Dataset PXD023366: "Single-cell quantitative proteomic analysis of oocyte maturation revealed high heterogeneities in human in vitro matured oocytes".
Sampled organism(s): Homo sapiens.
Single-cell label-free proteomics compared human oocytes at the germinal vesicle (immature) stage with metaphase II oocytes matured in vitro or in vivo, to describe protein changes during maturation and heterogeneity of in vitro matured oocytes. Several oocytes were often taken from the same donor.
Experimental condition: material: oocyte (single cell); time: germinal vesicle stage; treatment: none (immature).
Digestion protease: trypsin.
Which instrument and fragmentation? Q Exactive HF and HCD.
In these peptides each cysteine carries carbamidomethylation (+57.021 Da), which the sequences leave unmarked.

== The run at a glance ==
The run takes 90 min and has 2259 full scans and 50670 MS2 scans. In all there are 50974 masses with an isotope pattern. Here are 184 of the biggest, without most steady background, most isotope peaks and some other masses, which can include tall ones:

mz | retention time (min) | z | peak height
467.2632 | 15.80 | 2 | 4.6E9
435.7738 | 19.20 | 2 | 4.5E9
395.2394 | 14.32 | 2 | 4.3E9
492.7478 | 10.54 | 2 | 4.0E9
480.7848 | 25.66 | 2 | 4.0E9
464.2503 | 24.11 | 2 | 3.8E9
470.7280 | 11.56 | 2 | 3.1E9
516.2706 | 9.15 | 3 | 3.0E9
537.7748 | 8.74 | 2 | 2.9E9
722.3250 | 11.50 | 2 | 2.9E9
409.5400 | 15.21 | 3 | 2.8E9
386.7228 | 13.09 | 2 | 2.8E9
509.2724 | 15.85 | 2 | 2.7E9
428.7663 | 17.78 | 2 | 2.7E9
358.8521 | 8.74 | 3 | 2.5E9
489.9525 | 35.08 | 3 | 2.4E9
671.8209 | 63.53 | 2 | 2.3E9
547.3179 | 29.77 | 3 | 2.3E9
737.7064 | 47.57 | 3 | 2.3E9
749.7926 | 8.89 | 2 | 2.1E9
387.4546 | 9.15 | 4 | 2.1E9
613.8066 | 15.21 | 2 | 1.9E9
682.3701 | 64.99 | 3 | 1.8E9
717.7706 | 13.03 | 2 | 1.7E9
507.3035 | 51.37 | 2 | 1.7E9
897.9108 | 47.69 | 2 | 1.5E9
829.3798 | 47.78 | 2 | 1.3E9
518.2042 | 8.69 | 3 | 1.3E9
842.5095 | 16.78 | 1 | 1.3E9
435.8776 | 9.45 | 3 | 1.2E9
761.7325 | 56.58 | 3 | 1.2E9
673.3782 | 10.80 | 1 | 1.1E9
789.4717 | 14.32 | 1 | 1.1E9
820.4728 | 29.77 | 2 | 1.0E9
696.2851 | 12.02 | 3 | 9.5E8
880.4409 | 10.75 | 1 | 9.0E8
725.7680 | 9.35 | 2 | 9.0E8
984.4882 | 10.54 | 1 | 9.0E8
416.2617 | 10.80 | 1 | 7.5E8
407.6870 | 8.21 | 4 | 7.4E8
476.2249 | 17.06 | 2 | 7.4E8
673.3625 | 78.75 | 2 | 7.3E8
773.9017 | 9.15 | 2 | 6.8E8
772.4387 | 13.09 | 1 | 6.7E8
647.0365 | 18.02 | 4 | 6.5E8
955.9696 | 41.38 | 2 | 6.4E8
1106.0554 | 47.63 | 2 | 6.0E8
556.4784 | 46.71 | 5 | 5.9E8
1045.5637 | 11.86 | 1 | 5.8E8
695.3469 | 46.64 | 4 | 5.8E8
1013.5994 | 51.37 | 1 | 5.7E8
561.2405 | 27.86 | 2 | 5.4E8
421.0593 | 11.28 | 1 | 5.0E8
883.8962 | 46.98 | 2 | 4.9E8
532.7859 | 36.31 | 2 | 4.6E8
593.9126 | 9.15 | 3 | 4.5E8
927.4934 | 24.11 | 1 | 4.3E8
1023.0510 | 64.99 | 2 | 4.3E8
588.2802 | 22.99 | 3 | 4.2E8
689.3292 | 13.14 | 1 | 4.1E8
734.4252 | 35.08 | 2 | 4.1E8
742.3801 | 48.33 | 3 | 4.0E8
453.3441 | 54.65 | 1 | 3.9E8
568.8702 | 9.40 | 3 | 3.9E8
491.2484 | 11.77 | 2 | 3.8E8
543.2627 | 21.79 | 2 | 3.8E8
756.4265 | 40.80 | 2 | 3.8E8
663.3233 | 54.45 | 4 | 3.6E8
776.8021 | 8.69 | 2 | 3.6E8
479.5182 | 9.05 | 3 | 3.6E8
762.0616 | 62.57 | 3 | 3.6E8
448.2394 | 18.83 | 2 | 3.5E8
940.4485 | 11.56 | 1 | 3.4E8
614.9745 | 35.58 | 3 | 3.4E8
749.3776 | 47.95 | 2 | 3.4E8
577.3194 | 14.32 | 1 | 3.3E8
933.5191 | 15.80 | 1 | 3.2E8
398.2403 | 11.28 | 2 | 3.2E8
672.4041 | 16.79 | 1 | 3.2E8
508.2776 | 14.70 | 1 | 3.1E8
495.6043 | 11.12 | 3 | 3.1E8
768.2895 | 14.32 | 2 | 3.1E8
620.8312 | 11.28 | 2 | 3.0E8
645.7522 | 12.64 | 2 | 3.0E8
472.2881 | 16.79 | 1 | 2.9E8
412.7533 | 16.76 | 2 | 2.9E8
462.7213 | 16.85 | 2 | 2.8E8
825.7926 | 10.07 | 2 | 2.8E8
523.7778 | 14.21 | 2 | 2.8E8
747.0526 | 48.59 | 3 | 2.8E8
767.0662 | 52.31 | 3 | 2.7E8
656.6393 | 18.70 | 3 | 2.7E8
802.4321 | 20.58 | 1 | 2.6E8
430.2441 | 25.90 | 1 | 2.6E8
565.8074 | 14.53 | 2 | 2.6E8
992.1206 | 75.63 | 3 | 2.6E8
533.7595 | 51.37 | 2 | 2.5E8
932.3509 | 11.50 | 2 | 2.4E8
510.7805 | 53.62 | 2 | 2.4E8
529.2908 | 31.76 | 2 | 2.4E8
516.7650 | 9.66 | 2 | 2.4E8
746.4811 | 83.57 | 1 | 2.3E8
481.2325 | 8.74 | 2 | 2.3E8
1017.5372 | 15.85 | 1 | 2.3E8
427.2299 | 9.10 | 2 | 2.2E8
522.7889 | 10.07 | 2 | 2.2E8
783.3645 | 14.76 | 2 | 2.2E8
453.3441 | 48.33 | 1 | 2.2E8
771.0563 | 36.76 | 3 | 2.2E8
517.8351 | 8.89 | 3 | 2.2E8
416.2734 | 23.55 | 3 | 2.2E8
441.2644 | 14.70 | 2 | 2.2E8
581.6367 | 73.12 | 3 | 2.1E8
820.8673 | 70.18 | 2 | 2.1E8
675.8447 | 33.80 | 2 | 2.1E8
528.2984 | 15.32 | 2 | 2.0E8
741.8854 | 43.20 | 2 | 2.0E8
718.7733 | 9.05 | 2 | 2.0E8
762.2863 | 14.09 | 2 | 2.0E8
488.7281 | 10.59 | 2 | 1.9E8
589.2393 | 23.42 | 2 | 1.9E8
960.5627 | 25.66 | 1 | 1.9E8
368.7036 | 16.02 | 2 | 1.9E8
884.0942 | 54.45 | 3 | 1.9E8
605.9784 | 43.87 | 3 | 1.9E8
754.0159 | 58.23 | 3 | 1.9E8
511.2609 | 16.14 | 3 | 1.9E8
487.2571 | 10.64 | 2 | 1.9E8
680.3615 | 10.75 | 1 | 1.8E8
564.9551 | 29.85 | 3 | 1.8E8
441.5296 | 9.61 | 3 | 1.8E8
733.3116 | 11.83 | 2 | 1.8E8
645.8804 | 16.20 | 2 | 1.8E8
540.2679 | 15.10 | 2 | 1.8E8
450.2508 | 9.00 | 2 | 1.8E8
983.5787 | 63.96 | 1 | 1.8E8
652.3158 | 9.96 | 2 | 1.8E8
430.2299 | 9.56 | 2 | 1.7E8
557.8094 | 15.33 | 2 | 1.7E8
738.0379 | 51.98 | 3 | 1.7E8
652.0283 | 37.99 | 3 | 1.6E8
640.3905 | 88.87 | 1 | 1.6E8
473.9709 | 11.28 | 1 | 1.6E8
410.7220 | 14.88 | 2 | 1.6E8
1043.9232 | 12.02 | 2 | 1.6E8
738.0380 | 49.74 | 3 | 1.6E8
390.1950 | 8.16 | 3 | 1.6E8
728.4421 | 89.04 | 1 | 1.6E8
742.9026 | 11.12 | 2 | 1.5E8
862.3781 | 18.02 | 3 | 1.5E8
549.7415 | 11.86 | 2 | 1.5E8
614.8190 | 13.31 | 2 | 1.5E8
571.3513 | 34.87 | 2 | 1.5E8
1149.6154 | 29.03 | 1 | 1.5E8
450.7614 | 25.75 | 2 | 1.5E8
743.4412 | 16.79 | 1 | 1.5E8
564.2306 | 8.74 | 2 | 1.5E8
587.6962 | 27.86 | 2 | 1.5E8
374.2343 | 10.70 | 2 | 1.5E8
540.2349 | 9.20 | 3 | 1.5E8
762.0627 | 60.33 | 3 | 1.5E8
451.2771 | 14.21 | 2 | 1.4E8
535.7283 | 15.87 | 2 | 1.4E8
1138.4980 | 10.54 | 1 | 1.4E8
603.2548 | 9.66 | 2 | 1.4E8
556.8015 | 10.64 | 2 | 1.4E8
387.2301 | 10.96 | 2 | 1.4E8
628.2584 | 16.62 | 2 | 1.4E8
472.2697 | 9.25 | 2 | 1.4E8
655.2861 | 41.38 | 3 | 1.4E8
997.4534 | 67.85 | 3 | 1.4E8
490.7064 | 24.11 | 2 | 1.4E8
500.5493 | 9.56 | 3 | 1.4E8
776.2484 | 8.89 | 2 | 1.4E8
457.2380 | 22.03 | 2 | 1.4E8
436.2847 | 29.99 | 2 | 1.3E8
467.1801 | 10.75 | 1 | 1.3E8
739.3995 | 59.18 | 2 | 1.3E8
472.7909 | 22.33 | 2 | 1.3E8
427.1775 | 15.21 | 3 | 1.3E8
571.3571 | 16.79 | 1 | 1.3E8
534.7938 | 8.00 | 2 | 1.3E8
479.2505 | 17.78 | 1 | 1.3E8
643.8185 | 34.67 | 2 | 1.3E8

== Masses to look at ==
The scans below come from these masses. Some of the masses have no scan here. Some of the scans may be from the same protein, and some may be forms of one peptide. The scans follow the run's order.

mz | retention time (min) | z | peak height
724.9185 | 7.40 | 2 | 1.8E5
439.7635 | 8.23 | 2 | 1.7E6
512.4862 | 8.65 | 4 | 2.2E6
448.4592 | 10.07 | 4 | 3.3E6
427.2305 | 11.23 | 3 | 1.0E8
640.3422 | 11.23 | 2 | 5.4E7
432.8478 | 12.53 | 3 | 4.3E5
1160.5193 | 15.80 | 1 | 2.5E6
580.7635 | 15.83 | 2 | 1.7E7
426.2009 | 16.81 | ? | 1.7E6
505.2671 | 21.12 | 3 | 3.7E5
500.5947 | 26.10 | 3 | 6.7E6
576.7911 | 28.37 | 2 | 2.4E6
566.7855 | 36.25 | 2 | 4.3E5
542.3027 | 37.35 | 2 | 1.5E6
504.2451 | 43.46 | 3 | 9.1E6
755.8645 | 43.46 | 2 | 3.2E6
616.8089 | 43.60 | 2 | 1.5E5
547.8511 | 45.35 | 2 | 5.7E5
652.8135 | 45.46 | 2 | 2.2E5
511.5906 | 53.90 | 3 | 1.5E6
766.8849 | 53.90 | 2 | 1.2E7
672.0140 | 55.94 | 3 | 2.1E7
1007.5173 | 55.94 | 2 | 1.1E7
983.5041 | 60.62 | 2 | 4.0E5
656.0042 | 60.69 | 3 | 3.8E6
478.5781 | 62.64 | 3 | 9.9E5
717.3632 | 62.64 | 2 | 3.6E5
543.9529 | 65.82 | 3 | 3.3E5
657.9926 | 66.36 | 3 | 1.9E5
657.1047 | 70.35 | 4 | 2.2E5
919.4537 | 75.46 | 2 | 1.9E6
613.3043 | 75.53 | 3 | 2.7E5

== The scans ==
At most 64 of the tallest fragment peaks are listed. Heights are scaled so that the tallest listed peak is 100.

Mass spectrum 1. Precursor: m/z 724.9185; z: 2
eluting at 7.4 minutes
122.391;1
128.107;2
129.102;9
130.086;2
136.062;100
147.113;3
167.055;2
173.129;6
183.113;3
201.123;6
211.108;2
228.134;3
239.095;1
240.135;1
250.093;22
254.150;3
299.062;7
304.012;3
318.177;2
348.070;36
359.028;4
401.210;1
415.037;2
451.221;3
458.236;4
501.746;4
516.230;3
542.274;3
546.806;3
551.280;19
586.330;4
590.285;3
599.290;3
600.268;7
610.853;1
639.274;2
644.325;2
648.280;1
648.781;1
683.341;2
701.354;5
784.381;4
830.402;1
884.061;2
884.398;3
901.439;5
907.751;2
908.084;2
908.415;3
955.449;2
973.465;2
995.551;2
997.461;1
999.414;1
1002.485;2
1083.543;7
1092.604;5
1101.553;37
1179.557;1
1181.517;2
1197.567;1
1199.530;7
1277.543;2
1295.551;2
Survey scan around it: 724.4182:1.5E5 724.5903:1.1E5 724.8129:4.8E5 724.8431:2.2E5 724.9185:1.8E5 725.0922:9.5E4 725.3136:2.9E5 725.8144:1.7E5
Fragment annotation: y1-H2O = 129.102; y1-NH3 = 130.086; y1 = 147.113; b2-NH3 = 211.108; b2 = 228.134; y11++ = 546.806; y12++ = 610.853; y10 = 995.551; y11 = 1092.604
Possible identities:
  VQKPPPKPGAATEK selected as M+1 (confidence 0.50)
  SIRPRYCKIQK (confidence 0.05)
Source protein: Histone H1.8 (H1-8, Q8IZA3), if the peptide is right

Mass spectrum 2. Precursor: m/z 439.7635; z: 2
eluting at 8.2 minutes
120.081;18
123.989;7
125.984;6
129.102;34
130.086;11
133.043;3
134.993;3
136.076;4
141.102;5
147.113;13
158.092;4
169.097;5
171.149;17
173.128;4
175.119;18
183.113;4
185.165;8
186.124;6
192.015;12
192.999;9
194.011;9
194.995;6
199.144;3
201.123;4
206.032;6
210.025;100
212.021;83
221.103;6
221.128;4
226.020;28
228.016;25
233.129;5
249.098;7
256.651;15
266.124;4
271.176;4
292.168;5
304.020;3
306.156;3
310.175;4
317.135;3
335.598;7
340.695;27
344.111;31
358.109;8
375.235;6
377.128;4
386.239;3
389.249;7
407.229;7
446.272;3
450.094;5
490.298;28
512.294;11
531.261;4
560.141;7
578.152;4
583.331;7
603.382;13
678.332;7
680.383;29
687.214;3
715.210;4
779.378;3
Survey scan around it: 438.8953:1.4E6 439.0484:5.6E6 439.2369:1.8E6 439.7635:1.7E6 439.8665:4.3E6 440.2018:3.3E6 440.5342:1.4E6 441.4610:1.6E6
Fragment annotation: y1-NH3 = 158.092; a2 = 171.149; y1 = 175.119; b2 = 199.144; y4++ = 256.651; y5++ = 292.168; y6++ = 340.695; y3 = 375.235; y4 = 512.294; y5 = 583.331; y6 = 680.383
Possible identities:
  VVPAHLSR (confidence 0.95)
Source protein: Histone H1.8 (H1-8, Q8IZA3)

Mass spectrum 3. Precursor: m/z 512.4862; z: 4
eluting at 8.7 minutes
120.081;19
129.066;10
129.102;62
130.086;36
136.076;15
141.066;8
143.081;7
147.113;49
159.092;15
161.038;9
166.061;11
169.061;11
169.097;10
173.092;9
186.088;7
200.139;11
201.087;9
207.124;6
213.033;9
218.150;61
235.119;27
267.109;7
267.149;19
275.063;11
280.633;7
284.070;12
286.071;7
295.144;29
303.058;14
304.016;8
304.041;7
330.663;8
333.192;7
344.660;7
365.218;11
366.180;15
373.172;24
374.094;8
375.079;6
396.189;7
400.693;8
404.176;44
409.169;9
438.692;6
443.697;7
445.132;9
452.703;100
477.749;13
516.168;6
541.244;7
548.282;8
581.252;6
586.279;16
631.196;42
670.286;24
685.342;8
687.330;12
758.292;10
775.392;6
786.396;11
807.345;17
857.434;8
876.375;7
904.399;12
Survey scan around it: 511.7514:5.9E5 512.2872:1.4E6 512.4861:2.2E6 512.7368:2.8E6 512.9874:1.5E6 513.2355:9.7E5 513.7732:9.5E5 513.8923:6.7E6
Fragment annotation: y1-H2O = 129.102; y1-NH3 = 130.086; y1 = 147.113; immonium W = 159.092; b2-NH3 = 169.061; b2 = 186.088; y2 = 333.192; b6++ = 344.660; b7++ = 373.172; b8++ = 438.692; y4 = 548.282; y10++ = 586.279; y5 = 685.342; y6 = 786.396; b15++ = 807.345; b8 = 876.375
Possible identities:
  GQHEVHGMP(+15.99)SANTHNTWK (confidence 0.60)
  GQHEVHGM(+15.99)PSANTHNTWK (confidence 0.35)
Source protein: Stromal cell-derived factor 2-like protein 1 (SDF2L1, Q9HCN8)

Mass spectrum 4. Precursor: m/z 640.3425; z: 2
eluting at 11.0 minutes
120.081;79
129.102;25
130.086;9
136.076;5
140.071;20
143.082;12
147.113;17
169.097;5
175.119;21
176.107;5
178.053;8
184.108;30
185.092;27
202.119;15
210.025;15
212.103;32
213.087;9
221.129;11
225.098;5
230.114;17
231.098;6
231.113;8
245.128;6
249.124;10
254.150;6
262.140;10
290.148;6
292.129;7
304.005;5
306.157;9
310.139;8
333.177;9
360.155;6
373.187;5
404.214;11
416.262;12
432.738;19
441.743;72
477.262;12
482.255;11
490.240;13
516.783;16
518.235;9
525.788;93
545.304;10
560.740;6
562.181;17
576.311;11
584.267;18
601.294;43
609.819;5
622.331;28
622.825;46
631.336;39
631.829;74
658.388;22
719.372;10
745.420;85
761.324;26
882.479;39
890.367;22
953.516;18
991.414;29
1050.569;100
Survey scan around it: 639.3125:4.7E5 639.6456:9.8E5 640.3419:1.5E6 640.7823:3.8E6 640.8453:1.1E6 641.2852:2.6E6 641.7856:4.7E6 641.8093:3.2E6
Fragment annotation: int PA = 169.097; y1 = 175.119; a2 = 202.119; b2-H2O = 212.103; b2-NH3 = 213.087; int HS = 225.098; b2 = 230.114; int PAH = 306.157; b3-NH3 = 310.139; y3 = 416.262; y7-H2O++ = 432.738; y7++ = 441.743; y8++ = 477.262; y9-H2O++ = 516.783; b5-NH3 = 518.235; y9++ = 525.788; y4 = 545.304; y10++ = 576.311; prec-H2O++ = 631.336; prec-NH3++ = 631.829; y5 = 658.388; y6 = 745.420; y7 = 882.479; y8 = 953.516; y9 = 1050.569
Possible identities:
  QTPAHSLEQLR (confidence 0.99)
Source protein: Oocyte-expressed protein homolog (OOEP, A6NGQ2)

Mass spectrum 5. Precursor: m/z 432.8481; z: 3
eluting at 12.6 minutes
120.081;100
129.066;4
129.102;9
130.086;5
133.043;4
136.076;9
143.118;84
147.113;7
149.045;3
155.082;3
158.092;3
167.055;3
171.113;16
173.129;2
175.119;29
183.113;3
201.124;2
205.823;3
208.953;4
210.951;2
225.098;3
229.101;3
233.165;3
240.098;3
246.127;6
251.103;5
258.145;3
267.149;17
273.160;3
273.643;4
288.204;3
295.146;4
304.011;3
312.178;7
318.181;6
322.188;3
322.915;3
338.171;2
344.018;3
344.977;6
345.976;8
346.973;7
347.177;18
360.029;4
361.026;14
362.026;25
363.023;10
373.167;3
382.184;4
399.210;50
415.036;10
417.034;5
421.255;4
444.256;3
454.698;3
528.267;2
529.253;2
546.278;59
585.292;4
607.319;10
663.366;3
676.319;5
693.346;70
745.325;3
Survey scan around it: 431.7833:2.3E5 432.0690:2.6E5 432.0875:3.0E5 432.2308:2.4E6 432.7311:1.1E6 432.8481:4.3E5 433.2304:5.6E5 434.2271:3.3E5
Fragment annotation: a1 = 133.043; immonium Y = 136.076; y1-NH3 = 158.092; y1 = 175.119; a2 = 246.127; y2 = 288.204; y5++ = 373.167; y6++ = 454.698; y4 = 585.292; y5 = 745.325
Possible identities:
  CLDYCCHLR (confidence 0.65)
Source protein: NACHT, LRR and PYD domains-containing protein 11 (NLRP11, P59045), if the peptide is right

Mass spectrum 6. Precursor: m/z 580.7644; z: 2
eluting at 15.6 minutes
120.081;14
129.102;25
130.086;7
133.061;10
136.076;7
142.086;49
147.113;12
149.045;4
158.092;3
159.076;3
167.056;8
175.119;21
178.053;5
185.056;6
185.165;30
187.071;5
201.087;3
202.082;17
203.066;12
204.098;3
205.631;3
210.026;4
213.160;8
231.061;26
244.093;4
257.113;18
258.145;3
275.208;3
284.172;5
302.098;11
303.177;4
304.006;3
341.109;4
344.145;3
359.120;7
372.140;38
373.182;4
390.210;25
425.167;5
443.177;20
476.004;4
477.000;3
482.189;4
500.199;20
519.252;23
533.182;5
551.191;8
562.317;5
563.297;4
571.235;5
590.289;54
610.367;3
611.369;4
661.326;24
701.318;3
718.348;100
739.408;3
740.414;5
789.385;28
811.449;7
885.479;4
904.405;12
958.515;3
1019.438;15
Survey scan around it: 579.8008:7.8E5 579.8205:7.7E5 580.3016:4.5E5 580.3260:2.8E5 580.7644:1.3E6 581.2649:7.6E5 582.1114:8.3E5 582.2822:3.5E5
Fragment annotation: b1 = 142.086; y1-NH3 = 158.092; int DA-CO = 159.076; y1 = 175.119; int DA = 187.071; int AE = 201.087; int DD-CO = 203.066; int DD = 231.061; int DAG = 244.093; b2 = 257.113; int DDA = 302.098; y2 = 303.177; a3 = 344.145; int DDAG = 359.120; b3 = 372.140; y3-NH3 = 373.182; y3 = 390.210; b4-H2O = 425.167; b4 = 443.177; b5-H2O = 482.189; b5 = 500.199; y4 = 519.252; b6 = 571.235; y5 = 590.289; y6 = 661.326; y7-NH3 = 701.318; y7 = 718.348; y8 = 789.385; y9 = 904.405; y10 = 1019.438
Possible identities:
  (+42.01)-VDDAGAAESQR (confidence 0.99)
Source protein: Oocyte-expressed protein homolog (OOEP, A6NGQ2)

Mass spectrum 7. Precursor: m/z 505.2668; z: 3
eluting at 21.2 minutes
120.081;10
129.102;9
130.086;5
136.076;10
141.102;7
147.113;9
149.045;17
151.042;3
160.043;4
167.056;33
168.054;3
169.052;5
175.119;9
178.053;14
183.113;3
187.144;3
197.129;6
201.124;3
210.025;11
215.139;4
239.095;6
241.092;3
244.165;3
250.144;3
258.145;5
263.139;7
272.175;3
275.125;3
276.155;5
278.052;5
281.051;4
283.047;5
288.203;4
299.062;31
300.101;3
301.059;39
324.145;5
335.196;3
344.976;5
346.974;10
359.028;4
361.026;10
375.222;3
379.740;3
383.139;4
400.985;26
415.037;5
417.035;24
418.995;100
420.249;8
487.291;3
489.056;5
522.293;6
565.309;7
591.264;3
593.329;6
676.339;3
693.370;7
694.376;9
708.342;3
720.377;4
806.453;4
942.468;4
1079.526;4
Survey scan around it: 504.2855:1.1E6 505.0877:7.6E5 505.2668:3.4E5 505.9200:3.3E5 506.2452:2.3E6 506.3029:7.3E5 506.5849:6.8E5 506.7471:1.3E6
Fragment annotation: immonium Y = 136.076; y1 = 175.119; y4 = 565.309; b6-H2O = 591.264; y5-NH3 = 676.339; y5 = 693.370; b7 = 708.342; y12-NH3++ = 720.377; y6 = 806.453
Possible identities:
  GHNQATVLQNLYR (confidence 0.90)
Source protein: Protein maelstrom homolog (MAEL, Q96JY0)
Probably co-isolated: EGMTAFVEK, 2+, precursor 506.24. Ions: y1 = 147.113; y2 = 276.155; y3 = 375.222; y4 = 522.293; y5 = 593.329; y6 = 694.376

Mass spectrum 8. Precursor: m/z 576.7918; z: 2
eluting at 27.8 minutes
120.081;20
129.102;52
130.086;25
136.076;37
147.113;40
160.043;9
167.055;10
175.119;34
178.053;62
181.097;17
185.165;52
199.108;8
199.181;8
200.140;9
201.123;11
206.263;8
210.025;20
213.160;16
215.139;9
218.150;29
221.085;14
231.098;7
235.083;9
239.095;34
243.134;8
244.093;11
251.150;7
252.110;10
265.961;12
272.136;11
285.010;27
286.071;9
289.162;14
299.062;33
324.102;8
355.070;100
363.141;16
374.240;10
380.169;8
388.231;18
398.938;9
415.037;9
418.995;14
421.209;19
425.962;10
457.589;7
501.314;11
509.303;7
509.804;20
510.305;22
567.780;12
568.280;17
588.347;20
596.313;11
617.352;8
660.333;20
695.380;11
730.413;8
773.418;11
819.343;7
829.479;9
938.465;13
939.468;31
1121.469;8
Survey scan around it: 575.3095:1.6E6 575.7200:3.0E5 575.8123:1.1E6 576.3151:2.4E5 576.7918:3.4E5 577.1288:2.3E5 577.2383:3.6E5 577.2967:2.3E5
Fragment annotation: y1-H2O = 129.102; y1-NH3 = 130.086; y1 = 147.113; y2-H2O = 200.140; y2-NH3 = 201.123; y2 = 218.150; b3-NH3 = 363.141; y4 = 374.240; b3 = 380.169; prec-NH3++ = 568.280; y7 = 660.333; y8 = 773.418; b8-NH3 = 819.343
Possible identities:
  QNHLGNDGVAK (confidence 0.99)
Source protein: NACHT, LRR and PYD domains-containing protein 11 (NLRP11, P59045)

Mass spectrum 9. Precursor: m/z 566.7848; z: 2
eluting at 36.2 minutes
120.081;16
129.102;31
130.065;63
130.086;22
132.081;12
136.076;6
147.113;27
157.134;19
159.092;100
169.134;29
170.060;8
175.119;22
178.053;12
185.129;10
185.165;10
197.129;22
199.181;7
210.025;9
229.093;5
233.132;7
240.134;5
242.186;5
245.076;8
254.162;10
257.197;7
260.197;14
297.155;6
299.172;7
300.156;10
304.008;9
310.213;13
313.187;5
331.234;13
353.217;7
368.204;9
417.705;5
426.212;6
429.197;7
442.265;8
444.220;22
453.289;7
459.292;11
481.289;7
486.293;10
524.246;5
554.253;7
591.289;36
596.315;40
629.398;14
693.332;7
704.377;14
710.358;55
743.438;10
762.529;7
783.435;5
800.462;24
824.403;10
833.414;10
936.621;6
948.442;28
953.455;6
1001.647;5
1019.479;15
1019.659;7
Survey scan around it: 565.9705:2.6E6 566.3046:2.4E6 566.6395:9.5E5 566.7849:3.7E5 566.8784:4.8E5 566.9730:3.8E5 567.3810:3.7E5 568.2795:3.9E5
Fragment annotation: immonium F = 120.081; a2 = 157.134; y1 = 175.119; b2 = 185.129; b3 = 300.156; y4-H2O = 426.212; b4 = 429.197; y4 = 444.220; y5 = 591.289; y6 = 704.377; y7 = 833.414; y8 = 948.442; y9 = 1019.479
Possible identities:
  LADELFGPDR (confidence 0.99)
Source protein: Oocyte-expressed protein homolog (OOEP, A6NGQ2)

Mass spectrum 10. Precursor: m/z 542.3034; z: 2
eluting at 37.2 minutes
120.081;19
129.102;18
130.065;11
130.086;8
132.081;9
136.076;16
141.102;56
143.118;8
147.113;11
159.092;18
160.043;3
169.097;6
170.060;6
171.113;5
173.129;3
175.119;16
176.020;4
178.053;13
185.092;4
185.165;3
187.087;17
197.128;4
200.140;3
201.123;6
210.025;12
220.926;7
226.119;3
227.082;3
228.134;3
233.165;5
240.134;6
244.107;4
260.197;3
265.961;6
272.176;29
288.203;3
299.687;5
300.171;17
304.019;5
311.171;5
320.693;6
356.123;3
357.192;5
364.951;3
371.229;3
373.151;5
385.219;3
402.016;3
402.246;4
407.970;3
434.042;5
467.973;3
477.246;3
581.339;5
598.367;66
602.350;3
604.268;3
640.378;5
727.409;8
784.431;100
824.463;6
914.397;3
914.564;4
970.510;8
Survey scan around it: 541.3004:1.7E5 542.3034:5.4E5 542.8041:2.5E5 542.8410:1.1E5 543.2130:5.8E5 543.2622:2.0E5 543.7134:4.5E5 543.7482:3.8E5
Fragment annotation: immonium W = 159.092; y1 = 175.119; int PV = 197.128; int NL-CO = 200.140; int NL = 228.134; int WG = 244.107; a2 = 272.176; y2 = 288.203; y5++ = 299.687; b2 = 300.171; int PVN = 311.171; b3 = 357.192; int WGE = 373.151; y3-NH3 = 385.219; y3 = 402.246; y8-NH3++ = 477.246; y5-NH3 = 581.339; y5 = 598.367; y6 = 727.409; y7 = 784.431; y8 = 970.510
Possible identities:
  LWGEPVNLR (confidence 0.99)
Source protein: Ubiquitin carboxyl-terminal hydrolase 9X (USP9X, Q93008) (or a close relative)

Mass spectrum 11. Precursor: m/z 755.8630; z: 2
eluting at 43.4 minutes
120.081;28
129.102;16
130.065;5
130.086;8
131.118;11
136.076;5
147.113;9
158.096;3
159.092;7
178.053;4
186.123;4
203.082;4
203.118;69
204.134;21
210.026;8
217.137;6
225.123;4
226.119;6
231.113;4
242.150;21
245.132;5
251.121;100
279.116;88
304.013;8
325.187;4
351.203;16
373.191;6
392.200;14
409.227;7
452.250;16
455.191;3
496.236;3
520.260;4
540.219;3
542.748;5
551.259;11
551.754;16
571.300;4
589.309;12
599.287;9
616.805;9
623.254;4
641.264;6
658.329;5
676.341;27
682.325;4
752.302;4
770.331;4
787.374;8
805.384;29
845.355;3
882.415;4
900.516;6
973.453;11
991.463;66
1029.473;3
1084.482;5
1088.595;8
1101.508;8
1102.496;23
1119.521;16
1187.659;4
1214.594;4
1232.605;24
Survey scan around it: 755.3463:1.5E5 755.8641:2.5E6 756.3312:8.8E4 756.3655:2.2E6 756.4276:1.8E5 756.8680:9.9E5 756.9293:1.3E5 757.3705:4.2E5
Fragment annotation: immonium F = 120.081; y1-H2O = 129.102; y1-NH3 = 130.086; y1 = 147.113; immonium W = 159.092; y2-H2O = 186.123; y2 = 204.134; int ML-CO = 217.137; int LQ = 242.150; int ML = 245.132; a2 = 251.121; b2 = 279.116; y3 = 351.203; int MLQ = 373.191; b3 = 392.200; y4 = 452.250; int ESHT = 455.191; y8++ = 496.236; b4 = 520.260; int WESH = 540.219; y9-H2O++ = 551.259; y9-NH3++ = 551.754; y5-H2O = 571.300; y5 = 589.309; y10++ = 616.805; y6-H2O = 658.329; y6 = 676.341; y11++ = 682.325; y7-H2O = 787.374; y7 = 805.384; y8-H2O = 973.453; y8 = 991.463; y9-H2O = 1101.508; y9-NH3 = 1102.496; y9 = 1119.521; y10-H2O = 1214.594; y10 = 1232.605
Possible identities:
  FMLQWESHTFGK (confidence 0.99)
Source protein: NACHT, LRR and PYD domains-containing protein 11 (NLRP11, P59045)

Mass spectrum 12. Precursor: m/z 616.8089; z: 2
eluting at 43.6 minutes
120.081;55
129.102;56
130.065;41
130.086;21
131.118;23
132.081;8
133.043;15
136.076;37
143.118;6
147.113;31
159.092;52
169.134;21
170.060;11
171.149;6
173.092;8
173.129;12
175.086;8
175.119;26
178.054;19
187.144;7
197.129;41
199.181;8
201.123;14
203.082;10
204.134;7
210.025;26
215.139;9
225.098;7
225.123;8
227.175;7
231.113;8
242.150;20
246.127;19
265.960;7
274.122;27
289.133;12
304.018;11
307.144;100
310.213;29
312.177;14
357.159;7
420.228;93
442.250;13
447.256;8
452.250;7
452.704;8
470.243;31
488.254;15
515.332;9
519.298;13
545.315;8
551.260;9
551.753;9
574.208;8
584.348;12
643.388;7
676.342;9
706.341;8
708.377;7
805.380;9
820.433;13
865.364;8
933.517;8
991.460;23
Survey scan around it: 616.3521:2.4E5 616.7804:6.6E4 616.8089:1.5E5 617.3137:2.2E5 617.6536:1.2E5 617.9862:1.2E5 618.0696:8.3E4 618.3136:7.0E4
Relative to scan 11, this peptide measures about 278.11 Da lighter. Recurring here: scan 11's y1, y2, y4, y6, y7 and y8. Moved by the same mass: that scan's b4 to 242.150 (b2 here).
Fragment annotation: immonium F = 120.081; y1-H2O = 129.102; y1-NH3 = 130.086; y1 = 147.113; immonium W = 159.092; y2 = 204.134; b2-NH3 = 225.123; b2 = 242.150; y4 = 452.250; y9-H2O++ = 551.260; y9-NH3++ = 551.753; y6 = 676.342; y7 = 805.380; y8 = 991.460
Possible identities:
  LQWESHTFGK (confidence 0.99)
Source protein: NACHT, LRR and PYD domains-containing protein 11 (NLRP11, P59045)

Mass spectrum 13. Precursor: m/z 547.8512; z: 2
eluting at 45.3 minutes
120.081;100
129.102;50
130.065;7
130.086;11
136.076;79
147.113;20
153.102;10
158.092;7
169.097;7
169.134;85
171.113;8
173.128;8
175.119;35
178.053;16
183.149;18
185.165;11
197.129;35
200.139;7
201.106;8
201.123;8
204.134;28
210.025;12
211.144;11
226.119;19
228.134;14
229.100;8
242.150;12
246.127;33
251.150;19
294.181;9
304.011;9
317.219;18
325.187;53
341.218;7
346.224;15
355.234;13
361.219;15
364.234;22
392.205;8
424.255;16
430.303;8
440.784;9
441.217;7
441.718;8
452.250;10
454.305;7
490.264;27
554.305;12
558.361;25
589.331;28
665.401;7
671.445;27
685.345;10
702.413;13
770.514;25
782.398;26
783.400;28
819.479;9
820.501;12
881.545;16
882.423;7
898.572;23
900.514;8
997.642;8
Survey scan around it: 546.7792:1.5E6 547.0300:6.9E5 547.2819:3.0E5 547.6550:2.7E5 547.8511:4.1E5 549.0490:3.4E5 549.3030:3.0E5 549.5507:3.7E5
Fragment annotation: y1-H2O = 129.102; y1-NH3 = 130.086; y1 = 147.113; a2 = 169.134; b2 = 197.129; y2 = 204.134; int IGA = 242.150; y3 = 317.219; b3 = 325.187; int QVI = 341.218; int IGAL = 355.234; b4 = 424.255; y4 = 430.303; y6 = 558.361; b7 = 665.401; y7 = 671.445; y8 = 770.514; y9-NH3 = 881.545; y9 = 898.572; y10 = 997.642
Possible identities:
  PVQVIGALIGK (confidence 0.99)
Source protein: COP9 signalosome complex subunit 6 (COPS6, Q7L5N1)

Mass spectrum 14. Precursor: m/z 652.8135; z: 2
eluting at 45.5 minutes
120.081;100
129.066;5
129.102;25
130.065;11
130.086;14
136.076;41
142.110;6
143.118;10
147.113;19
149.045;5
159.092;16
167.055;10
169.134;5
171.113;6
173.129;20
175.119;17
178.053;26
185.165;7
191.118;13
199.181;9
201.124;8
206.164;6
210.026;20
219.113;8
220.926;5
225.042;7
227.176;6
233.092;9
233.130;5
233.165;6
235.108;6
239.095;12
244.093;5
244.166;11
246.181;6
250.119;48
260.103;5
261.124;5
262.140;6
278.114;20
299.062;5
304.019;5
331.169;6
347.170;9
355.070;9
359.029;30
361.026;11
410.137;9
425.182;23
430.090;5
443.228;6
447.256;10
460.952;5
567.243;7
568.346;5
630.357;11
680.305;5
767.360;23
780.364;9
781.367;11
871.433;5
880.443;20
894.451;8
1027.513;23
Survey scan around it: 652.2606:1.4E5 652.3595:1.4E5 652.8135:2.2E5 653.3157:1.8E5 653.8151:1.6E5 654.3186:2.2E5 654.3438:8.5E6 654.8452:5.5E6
Fragment annotation: immonium F = 120.081; y1-H2O = 129.102; y1-NH3 = 130.086; immonium Y = 136.076; y1 = 147.113; int LS-CO = 173.129; int LL-CO = 199.181; int LS = 201.124; int LL = 227.176; a2 = 250.119; b2-H2O = 260.103; y2 = 262.140; b2 = 278.114; b3 = 425.182; y5 = 567.243; y7 = 767.360; y8 = 880.443; y9 = 1027.513
Possible identities:
  NYFLLSSSMDK (confidence 0.99)
Source protein: WD repeat-containing protein 44 (WDR44, Q5JSH3)

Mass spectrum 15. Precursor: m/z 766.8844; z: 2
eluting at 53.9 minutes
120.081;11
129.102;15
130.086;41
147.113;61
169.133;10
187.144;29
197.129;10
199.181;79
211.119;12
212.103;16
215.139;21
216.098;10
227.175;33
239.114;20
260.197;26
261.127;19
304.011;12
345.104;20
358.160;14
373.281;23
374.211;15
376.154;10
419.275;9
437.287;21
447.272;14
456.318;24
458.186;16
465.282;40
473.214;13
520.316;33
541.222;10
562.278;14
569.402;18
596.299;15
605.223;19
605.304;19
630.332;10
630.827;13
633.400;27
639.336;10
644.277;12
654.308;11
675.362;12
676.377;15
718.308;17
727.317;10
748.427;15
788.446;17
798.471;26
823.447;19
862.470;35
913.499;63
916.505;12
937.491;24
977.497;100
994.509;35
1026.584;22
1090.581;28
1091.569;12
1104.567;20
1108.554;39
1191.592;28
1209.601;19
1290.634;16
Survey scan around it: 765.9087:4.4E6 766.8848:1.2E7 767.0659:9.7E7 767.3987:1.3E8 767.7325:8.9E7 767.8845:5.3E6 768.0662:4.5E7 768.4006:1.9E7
Fragment annotation: a2 = 215.139; b3 = 358.160; y5 = 562.278; y6 = 675.362; y7 = 788.446; y8 = 916.505; y10 = 1104.567; y12 = 1290.634
Possible identities:
  IEDAGMQLLCGGLR (confidence 0.90)
Source protein: NACHT, LRR and PYD domains-containing protein 11 (NLRP11, P59045)
Probably co-isolated: IITHPNFNGNTLDNDIM(+15.99)LIK, 3+, precursor 767.07. Ions: y1 = 147.113; b2 = 227.175; y2 = 260.197; y3 = 373.281; b4 = 465.282; y4 = 520.316; y5 = 633.400; b6 = 676.377; y6 = 748.427; b7 = 823.447; y7 = 862.470; b8 = 937.491; y8 = 977.497; b9 = 994.509; y9 = 1090.581; b10 = 1108.554; b11 = 1209.601

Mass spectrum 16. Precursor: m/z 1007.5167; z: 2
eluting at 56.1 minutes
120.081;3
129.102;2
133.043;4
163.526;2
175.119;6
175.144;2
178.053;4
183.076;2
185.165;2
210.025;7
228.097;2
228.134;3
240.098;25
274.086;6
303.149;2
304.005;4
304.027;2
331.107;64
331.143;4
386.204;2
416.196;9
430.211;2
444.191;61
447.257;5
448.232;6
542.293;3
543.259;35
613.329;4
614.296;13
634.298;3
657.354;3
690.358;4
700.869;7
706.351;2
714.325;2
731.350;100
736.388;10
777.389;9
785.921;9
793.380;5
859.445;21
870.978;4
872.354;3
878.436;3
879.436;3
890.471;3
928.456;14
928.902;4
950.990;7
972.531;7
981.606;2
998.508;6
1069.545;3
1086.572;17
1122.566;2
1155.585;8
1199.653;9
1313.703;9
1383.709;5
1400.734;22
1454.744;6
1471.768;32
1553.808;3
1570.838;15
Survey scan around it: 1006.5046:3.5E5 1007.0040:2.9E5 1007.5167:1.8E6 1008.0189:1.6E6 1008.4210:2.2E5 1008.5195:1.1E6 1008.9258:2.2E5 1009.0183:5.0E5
Fragment annotation: immonium C(cam) = 133.043; y1 = 175.119; int NL = 228.134; b2 = 274.086; b3 = 331.107; int CGL = 331.143; int ASNL = 386.204; a4 = 416.196; int CGLV = 430.211; b4 = 444.191; y3 = 448.232; b5 = 543.259; b6 = 614.296; y5 = 634.298; y11++ = 657.354; y12++ = 700.869; y6-NH3 = 714.325; y6 = 731.350; y13++ = 736.388; y14++ = 785.921; y7 = 859.445; y16++ = 870.978; b9 = 928.456; y17++ = 950.990; y8 = 972.531; prec-H2O++ = 998.508; y9-NH3 = 1069.545; y9 = 1086.572; b11 = 1155.585; y10 = 1199.653; y11 = 1313.703; y12-NH3 = 1383.709; y12 = 1400.734; y13-NH3 = 1454.744; y13 = 1471.768; y14-NH3 = 1553.808; y14 = 1570.838
Possible identities:
  (+42.01)-ACGLVASNLNLKPGECLR (confidence 0.99)
Source protein: Galectin-1 (LGALS1, P09382)

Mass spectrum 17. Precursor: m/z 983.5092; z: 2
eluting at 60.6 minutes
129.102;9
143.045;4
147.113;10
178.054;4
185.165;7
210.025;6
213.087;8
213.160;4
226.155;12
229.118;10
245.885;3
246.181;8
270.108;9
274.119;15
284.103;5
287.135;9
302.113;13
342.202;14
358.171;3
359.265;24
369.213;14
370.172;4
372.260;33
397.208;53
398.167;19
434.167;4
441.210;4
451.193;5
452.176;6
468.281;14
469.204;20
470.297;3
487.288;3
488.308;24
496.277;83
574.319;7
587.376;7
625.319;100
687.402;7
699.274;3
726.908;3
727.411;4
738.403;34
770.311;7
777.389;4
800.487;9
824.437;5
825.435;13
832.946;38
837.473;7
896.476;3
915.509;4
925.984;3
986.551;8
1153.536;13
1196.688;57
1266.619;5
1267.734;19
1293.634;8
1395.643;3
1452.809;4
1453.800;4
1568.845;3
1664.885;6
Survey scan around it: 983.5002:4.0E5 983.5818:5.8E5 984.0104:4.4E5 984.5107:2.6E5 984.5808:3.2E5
Fragment annotation: y1-H2O = 129.102; y1 = 147.113; int PDG = 270.108; a2 = 274.119; b2-H2O = 284.103; b2 = 302.113; int DIL = 342.202; y3 = 372.260; int PIAD = 397.208; int PDGQ = 398.167; int PDGQA = 469.204; y4 = 487.288; y5 = 574.319; y6 = 687.402; b6 = 699.274; y14++ = 726.908; y14++ iso1 = 727.411; b7 = 770.311; y7 = 800.487; y16-NH3++ = 824.437; y16++ = 832.946; y8 = 915.509; y17++ = 925.984; y9 = 986.551; y11 = 1196.688; y12 = 1267.734; y14 = 1452.809; y14 iso1 = 1453.800; y16 = 1664.885
Possible identities:
  DWPDGQAPIADILSDPKK (confidence 0.90)
Source protein: NACHT, LRR and PYD domains-containing protein 11 (NLRP11, P59045)

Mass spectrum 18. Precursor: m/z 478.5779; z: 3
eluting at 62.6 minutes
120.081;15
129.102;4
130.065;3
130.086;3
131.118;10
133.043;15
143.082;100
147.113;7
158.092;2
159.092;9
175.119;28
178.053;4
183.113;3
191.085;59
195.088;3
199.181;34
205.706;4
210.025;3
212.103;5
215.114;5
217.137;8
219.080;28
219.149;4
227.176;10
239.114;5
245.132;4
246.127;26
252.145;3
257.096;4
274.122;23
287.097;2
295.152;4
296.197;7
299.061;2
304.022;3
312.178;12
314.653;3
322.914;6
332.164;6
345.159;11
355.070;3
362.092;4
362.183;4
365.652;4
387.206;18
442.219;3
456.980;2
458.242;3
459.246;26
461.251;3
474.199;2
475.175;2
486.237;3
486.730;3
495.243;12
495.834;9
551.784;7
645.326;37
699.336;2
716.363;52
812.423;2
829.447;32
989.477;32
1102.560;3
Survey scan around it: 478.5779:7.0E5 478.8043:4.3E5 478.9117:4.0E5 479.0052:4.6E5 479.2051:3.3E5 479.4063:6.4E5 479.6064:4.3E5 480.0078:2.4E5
Fragment annotation: immonium F = 120.081; immonium C(cam) = 133.043; y1-NH3 = 158.092; immonium W = 159.092; y1 = 175.119; a2 = 191.085; int LL-CO = 199.181; int ML-CO = 217.137; b2 = 219.080; int LL = 227.176; int ML = 245.132; int LC-CO = 246.127; int LC = 274.122; y2-NH3 = 295.152; y2 = 312.178; y4-NH3++ = 314.653; b3 = 332.164; int CLA = 345.159; int LLC = 387.206; y3-NH3 = 442.219; int LCLA = 458.242; y3 = 459.246; y7-NH3++ = 486.730; y7++ = 495.243; y8++ = 551.784; y4 = 645.326; y5-NH3 = 699.336; y5 = 716.363; y6-NH3 = 812.423; y6 = 829.447; y7 = 989.477; y8 = 1102.560
Possible identities:
  SMLLCLAWFHR (confidence 0.99)
Source protein: Oocyte-expressed protein homolog (OOEP, A6NGQ2)

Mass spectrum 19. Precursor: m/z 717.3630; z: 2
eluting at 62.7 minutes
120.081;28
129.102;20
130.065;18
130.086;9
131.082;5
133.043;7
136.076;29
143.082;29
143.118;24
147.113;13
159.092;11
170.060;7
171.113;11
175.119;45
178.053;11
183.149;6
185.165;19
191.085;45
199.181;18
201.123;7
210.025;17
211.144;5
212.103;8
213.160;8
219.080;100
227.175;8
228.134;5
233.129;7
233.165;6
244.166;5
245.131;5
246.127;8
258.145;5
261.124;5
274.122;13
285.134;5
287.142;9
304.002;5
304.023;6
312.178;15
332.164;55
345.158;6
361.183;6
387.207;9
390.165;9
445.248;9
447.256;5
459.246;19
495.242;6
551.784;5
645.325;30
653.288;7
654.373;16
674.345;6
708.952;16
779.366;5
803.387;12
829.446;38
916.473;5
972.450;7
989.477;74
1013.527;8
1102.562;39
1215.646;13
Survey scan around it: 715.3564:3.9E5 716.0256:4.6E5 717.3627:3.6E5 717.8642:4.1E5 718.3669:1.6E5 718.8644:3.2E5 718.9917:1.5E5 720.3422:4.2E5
Same neutral mass as scan 18, at another charge and at about the same time. Recurring here: that scan's y2, y3, y4, y6, y7, y7++, y8 and y8++.
Fragment annotation: immonium F = 120.081; immonium C(cam) = 133.043; immonium W = 159.092; y1 = 175.119; a2 = 191.085; int LL-CO = 199.181; b2 = 219.080; int LL = 227.175; int ML = 245.131; int LC-CO = 246.127; int LC = 274.122; int FH = 285.134; y2 = 312.178; b3 = 332.164; int CLA = 345.158; int LLC = 387.207; b4 = 445.248; y3 = 459.246; y7++ = 495.242; y8++ = 551.784; y4 = 645.325; y6 = 829.446; y7-NH3 = 972.450; y7 = 989.477; y8 = 1102.562; y9 = 1215.646
Possible identities:
  SMLLCLAWFHR (confidence 0.99)
Source protein: Oocyte-expressed protein homolog (OOEP, A6NGQ2)

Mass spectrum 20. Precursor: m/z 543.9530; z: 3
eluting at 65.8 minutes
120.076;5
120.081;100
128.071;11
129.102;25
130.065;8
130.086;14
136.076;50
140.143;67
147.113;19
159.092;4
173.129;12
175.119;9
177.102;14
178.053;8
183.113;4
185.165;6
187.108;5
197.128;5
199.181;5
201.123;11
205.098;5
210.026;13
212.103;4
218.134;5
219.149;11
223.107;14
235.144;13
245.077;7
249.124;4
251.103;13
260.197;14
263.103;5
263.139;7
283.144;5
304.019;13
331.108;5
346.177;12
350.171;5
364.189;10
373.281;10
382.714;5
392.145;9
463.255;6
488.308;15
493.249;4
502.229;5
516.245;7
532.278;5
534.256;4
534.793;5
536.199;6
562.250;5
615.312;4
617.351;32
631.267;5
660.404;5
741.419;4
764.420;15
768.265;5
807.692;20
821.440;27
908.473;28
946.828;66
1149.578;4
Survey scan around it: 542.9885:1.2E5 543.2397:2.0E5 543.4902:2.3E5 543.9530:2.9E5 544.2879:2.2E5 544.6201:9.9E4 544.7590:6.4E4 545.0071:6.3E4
Fragment annotation: immonium F = 120.081; y1-H2O = 129.102; y1-NH3 = 130.086; immonium Y = 136.076; y1 = 147.113; a2 = 173.129; int GF-CO = 177.102; b2-H2O = 183.113; int VS = 187.108; b2 = 201.123; int GF = 205.098; int SY-CO = 223.107; int YV-CO = 235.144; int ED = 245.077; int SY = 251.103; y2 = 260.197; int YV = 263.139; b3-H2O = 346.177; int SYV = 350.171; b3 = 364.189; y3 = 373.281; y6++ = 382.714; int FED = 392.145; b4 = 463.255; y4 = 488.308; b5-H2O = 532.278; y5 = 617.351; y6 = 764.420; y7 = 821.440; y8 = 908.473; y11-H2O = 1149.578
Possible identities:
  LSYVSTASGFEDLLK (confidence 0.99)
Source protein: NACHT, LRR and PYD domains-containing protein 11 (NLRP11, P59045)

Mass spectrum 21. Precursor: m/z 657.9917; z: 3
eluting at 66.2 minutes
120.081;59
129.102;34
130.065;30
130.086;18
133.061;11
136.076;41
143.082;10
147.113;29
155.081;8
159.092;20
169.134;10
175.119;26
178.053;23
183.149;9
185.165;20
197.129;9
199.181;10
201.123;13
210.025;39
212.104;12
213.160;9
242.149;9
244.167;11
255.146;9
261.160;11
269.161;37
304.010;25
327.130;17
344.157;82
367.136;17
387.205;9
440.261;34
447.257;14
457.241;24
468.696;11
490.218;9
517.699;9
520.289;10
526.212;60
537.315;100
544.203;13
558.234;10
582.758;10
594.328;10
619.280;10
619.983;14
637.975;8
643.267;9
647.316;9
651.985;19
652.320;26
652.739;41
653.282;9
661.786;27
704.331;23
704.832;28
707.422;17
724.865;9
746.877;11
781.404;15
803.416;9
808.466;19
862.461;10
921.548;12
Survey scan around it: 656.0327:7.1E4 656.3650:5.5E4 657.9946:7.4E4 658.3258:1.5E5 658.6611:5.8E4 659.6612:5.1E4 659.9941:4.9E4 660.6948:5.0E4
Fragment annotation: immonium F = 120.081; y1 = 175.119; y2-NH3 = 255.146; y5++ = 269.161; b3 = 367.136; y4 = 440.261; b9-NH3++ = 517.699; y5-NH3 = 520.289; b9++ = 526.212; y5 = 537.315; b10++ = 582.758; prec-H2O+++ = 651.985; prec-NH3+++ = 652.320; b12++ = 661.786; y7 = 707.422; y14++ = 746.877; y15++ = 803.416; y8 = 808.466; y9 = 921.548
Possible identities:
  DNHLLGTFDLTGIPPAPR with a calcium ion in place of two protons (+37.947 Da); the site is not settled (confidence 0.90)
Source protein: Endoplasmic reticulum chaperone BiP (HSPA5, P11021)

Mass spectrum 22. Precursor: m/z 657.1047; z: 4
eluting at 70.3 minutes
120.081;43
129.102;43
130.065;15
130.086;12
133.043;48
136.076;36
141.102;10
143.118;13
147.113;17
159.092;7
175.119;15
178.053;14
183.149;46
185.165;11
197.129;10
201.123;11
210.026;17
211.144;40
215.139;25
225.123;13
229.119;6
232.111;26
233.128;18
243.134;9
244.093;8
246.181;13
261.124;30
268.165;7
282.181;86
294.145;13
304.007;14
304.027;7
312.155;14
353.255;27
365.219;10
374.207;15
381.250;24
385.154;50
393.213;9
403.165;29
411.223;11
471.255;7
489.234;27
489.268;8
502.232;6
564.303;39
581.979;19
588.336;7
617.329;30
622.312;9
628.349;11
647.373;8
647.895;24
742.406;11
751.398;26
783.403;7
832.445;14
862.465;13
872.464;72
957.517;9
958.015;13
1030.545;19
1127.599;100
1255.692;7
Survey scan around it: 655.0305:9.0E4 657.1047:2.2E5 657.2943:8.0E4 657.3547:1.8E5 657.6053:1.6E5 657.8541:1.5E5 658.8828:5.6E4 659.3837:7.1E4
Fragment annotation: immonium F = 120.081; immonium C(cam) = 133.043; immonium Y = 136.076; y1 = 175.119; a2 = 215.139; b2-H2O = 225.123; b2 = 243.134; int AVP = 268.165; int PLA = 282.181; int PYL = 374.207; int VPLA = 381.250; b3-H2O = 385.154; int PPTP = 393.213; b3 = 403.165; int PYLD = 489.234; b4 = 502.232; y9++ = 564.303; y14+++ = 581.979; int PYLDK = 617.329; y4 = 622.312; y10++ = 628.349; y12++ = 742.406; b7 = 783.403; y6 = 832.445; y14++ = 872.464; y16++ = 957.517; y16++ iso1 = 958.015; y8 = 1030.545; y9 = 1127.599
Possible identities:
  ELCVPLAVPYLDKPPTPLHFYR (confidence 0.99)
Source protein: Bifunctional peptidase and (3S)-lysyl hydroxylase JMJD7 (JMJD7, P0C870) (or a close relative)

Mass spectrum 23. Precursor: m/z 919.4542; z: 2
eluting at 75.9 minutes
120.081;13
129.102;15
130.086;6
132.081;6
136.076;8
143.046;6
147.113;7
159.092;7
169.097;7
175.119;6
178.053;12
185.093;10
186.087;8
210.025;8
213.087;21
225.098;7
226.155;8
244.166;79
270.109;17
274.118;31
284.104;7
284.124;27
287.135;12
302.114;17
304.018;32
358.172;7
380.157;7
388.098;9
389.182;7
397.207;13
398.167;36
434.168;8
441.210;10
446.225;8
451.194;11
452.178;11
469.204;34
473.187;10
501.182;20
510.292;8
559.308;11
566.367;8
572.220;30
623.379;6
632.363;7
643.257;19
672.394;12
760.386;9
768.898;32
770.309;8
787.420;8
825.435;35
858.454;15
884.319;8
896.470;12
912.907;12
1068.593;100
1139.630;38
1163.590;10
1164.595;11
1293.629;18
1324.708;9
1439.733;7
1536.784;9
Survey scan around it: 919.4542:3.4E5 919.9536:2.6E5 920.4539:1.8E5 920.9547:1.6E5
Compared with scan 17, the neutral mass is about 128.11 Da lighter. Recurring here: that scan's b2, b7 and y1. Shifted by that mass: scan 17's y9 to 858.454 (y8 here), y11 to 1068.593 (y10 here), y12 to 1139.630 (y11 here), y14 to 1324.708 (y13 here), y16 to 1536.784 (y15 here).
Fragment annotation: y1-H2O = 129.102; y1-NH3 = 130.086; y1 = 147.113; immonium W = 159.092; int AP = 169.097; int PD-CO = 185.093; int GQ = 186.087; int PD = 213.087; y2-H2O = 226.155; y2 = 244.166; int PDG = 270.109; a2 = 274.118; b2-H2O = 284.104; b2 = 302.114; int PIAD = 397.207; int PDGQ = 398.167; y4 = 446.225; int PDGQA = 469.204; int PIADI = 510.292; y5 = 559.308; int PIADIL = 623.379; y6 = 672.394; y15-NH3++ = 760.386; y15++ = 768.898; b7 = 770.309; y7 = 787.420; y8 = 858.454; y10 = 1068.593; y11 = 1139.630; y13 = 1324.708; y14 = 1439.733; y15 = 1536.784
Possible identities:
  DWPDGQAPIADILSDPK (confidence 0.99)
Source protein: NACHT, LRR and PYD domains-containing protein 11 (NLRP11, P59045)

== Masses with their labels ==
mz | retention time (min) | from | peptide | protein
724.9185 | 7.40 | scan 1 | VQKPPPKPGAATEK selected as M+1 (uncertain) | H1-8, if the peptide is right
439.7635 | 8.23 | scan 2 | VVPAHLSR | H1-8
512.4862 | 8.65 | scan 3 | GQHEVHGMP(+15.99)SANTHNTWK (site uncertain) | SDF2L1
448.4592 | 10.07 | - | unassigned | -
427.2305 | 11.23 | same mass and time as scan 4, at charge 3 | QTPAHSLEQLR | OOEP
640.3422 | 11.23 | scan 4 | QTPAHSLEQLR | OOEP
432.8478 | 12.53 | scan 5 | CLDYCCHLR (uncertain) | NLRP11, if the peptide is right
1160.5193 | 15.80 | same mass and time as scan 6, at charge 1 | (+42.01)-VDDAGAAESQR | OOEP
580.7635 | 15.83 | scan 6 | (+42.01)-VDDAGAAESQR | OOEP
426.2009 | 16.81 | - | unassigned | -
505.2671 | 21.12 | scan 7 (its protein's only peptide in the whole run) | GHNQATVLQNLYR | MAEL (rests on one peptide)
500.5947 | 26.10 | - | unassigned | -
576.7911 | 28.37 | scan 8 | QNHLGNDGVAK | NLRP11
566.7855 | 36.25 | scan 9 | LADELFGPDR | OOEP
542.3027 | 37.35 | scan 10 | LWGEPVNLR | USP9X (or a close relative)
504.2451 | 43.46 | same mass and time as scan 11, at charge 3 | FMLQWESHTFGK | NLRP11
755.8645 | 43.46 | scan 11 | FMLQWESHTFGK | NLRP11
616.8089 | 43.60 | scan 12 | LQWESHTFGK | NLRP11
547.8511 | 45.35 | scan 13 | PVQVIGALIGK | COPS6
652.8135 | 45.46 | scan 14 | NYFLLSSSMDK | WDR44
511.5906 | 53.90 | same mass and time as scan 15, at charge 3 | IEDAGMQLLCGGLR | NLRP11
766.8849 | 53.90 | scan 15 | IEDAGMQLLCGGLR | NLRP11
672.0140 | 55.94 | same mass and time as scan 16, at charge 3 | (+42.01)-ACGLVASNLNLKPGECLR | LGALS1
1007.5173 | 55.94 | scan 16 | (+42.01)-ACGLVASNLNLKPGECLR | LGALS1
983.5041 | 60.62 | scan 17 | DWPDGQAPIADILSDPKK | NLRP11
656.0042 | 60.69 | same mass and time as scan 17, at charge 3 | DWPDGQAPIADILSDPKK | NLRP11
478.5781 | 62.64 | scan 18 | SMLLCLAWFHR | OOEP
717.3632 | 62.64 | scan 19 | SMLLCLAWFHR | OOEP
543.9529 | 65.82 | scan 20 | LSYVSTASGFEDLLK | NLRP11
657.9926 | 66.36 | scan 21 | DNHLLGTFDLTGIPPAPR with a calcium ion in place of two protons (+37.947 Da) (unlocalised) | HSPA5
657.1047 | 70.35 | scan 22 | ELCVPLAVPYLDKPPTPLHFYR | JMJD7 (or a close relative)
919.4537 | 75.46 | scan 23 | DWPDGQAPIADILSDPK | NLRP11
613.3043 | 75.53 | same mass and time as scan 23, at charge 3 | DWPDGQAPIADILSDPK | NLRP11

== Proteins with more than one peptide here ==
- Scans 4, 6, 9, 18 and 19: 4 peptides of Oocyte-expressed protein homolog (OOEP, A6NGQ2). These scans cover residues 2-12, 15-25, 58-67 and 108-118 of its 149 residues.
- Scans 8, 11, 12, 15, 17, 20 and 23: 7 peptides of NACHT, LRR and PYD domains-containing protein 11 (NLRP11, P59045). These scans cover residues 104-115, 206-223, 669-683, 872-885 and 926-936 of its 1033 residues. Scan 5 may belong here too.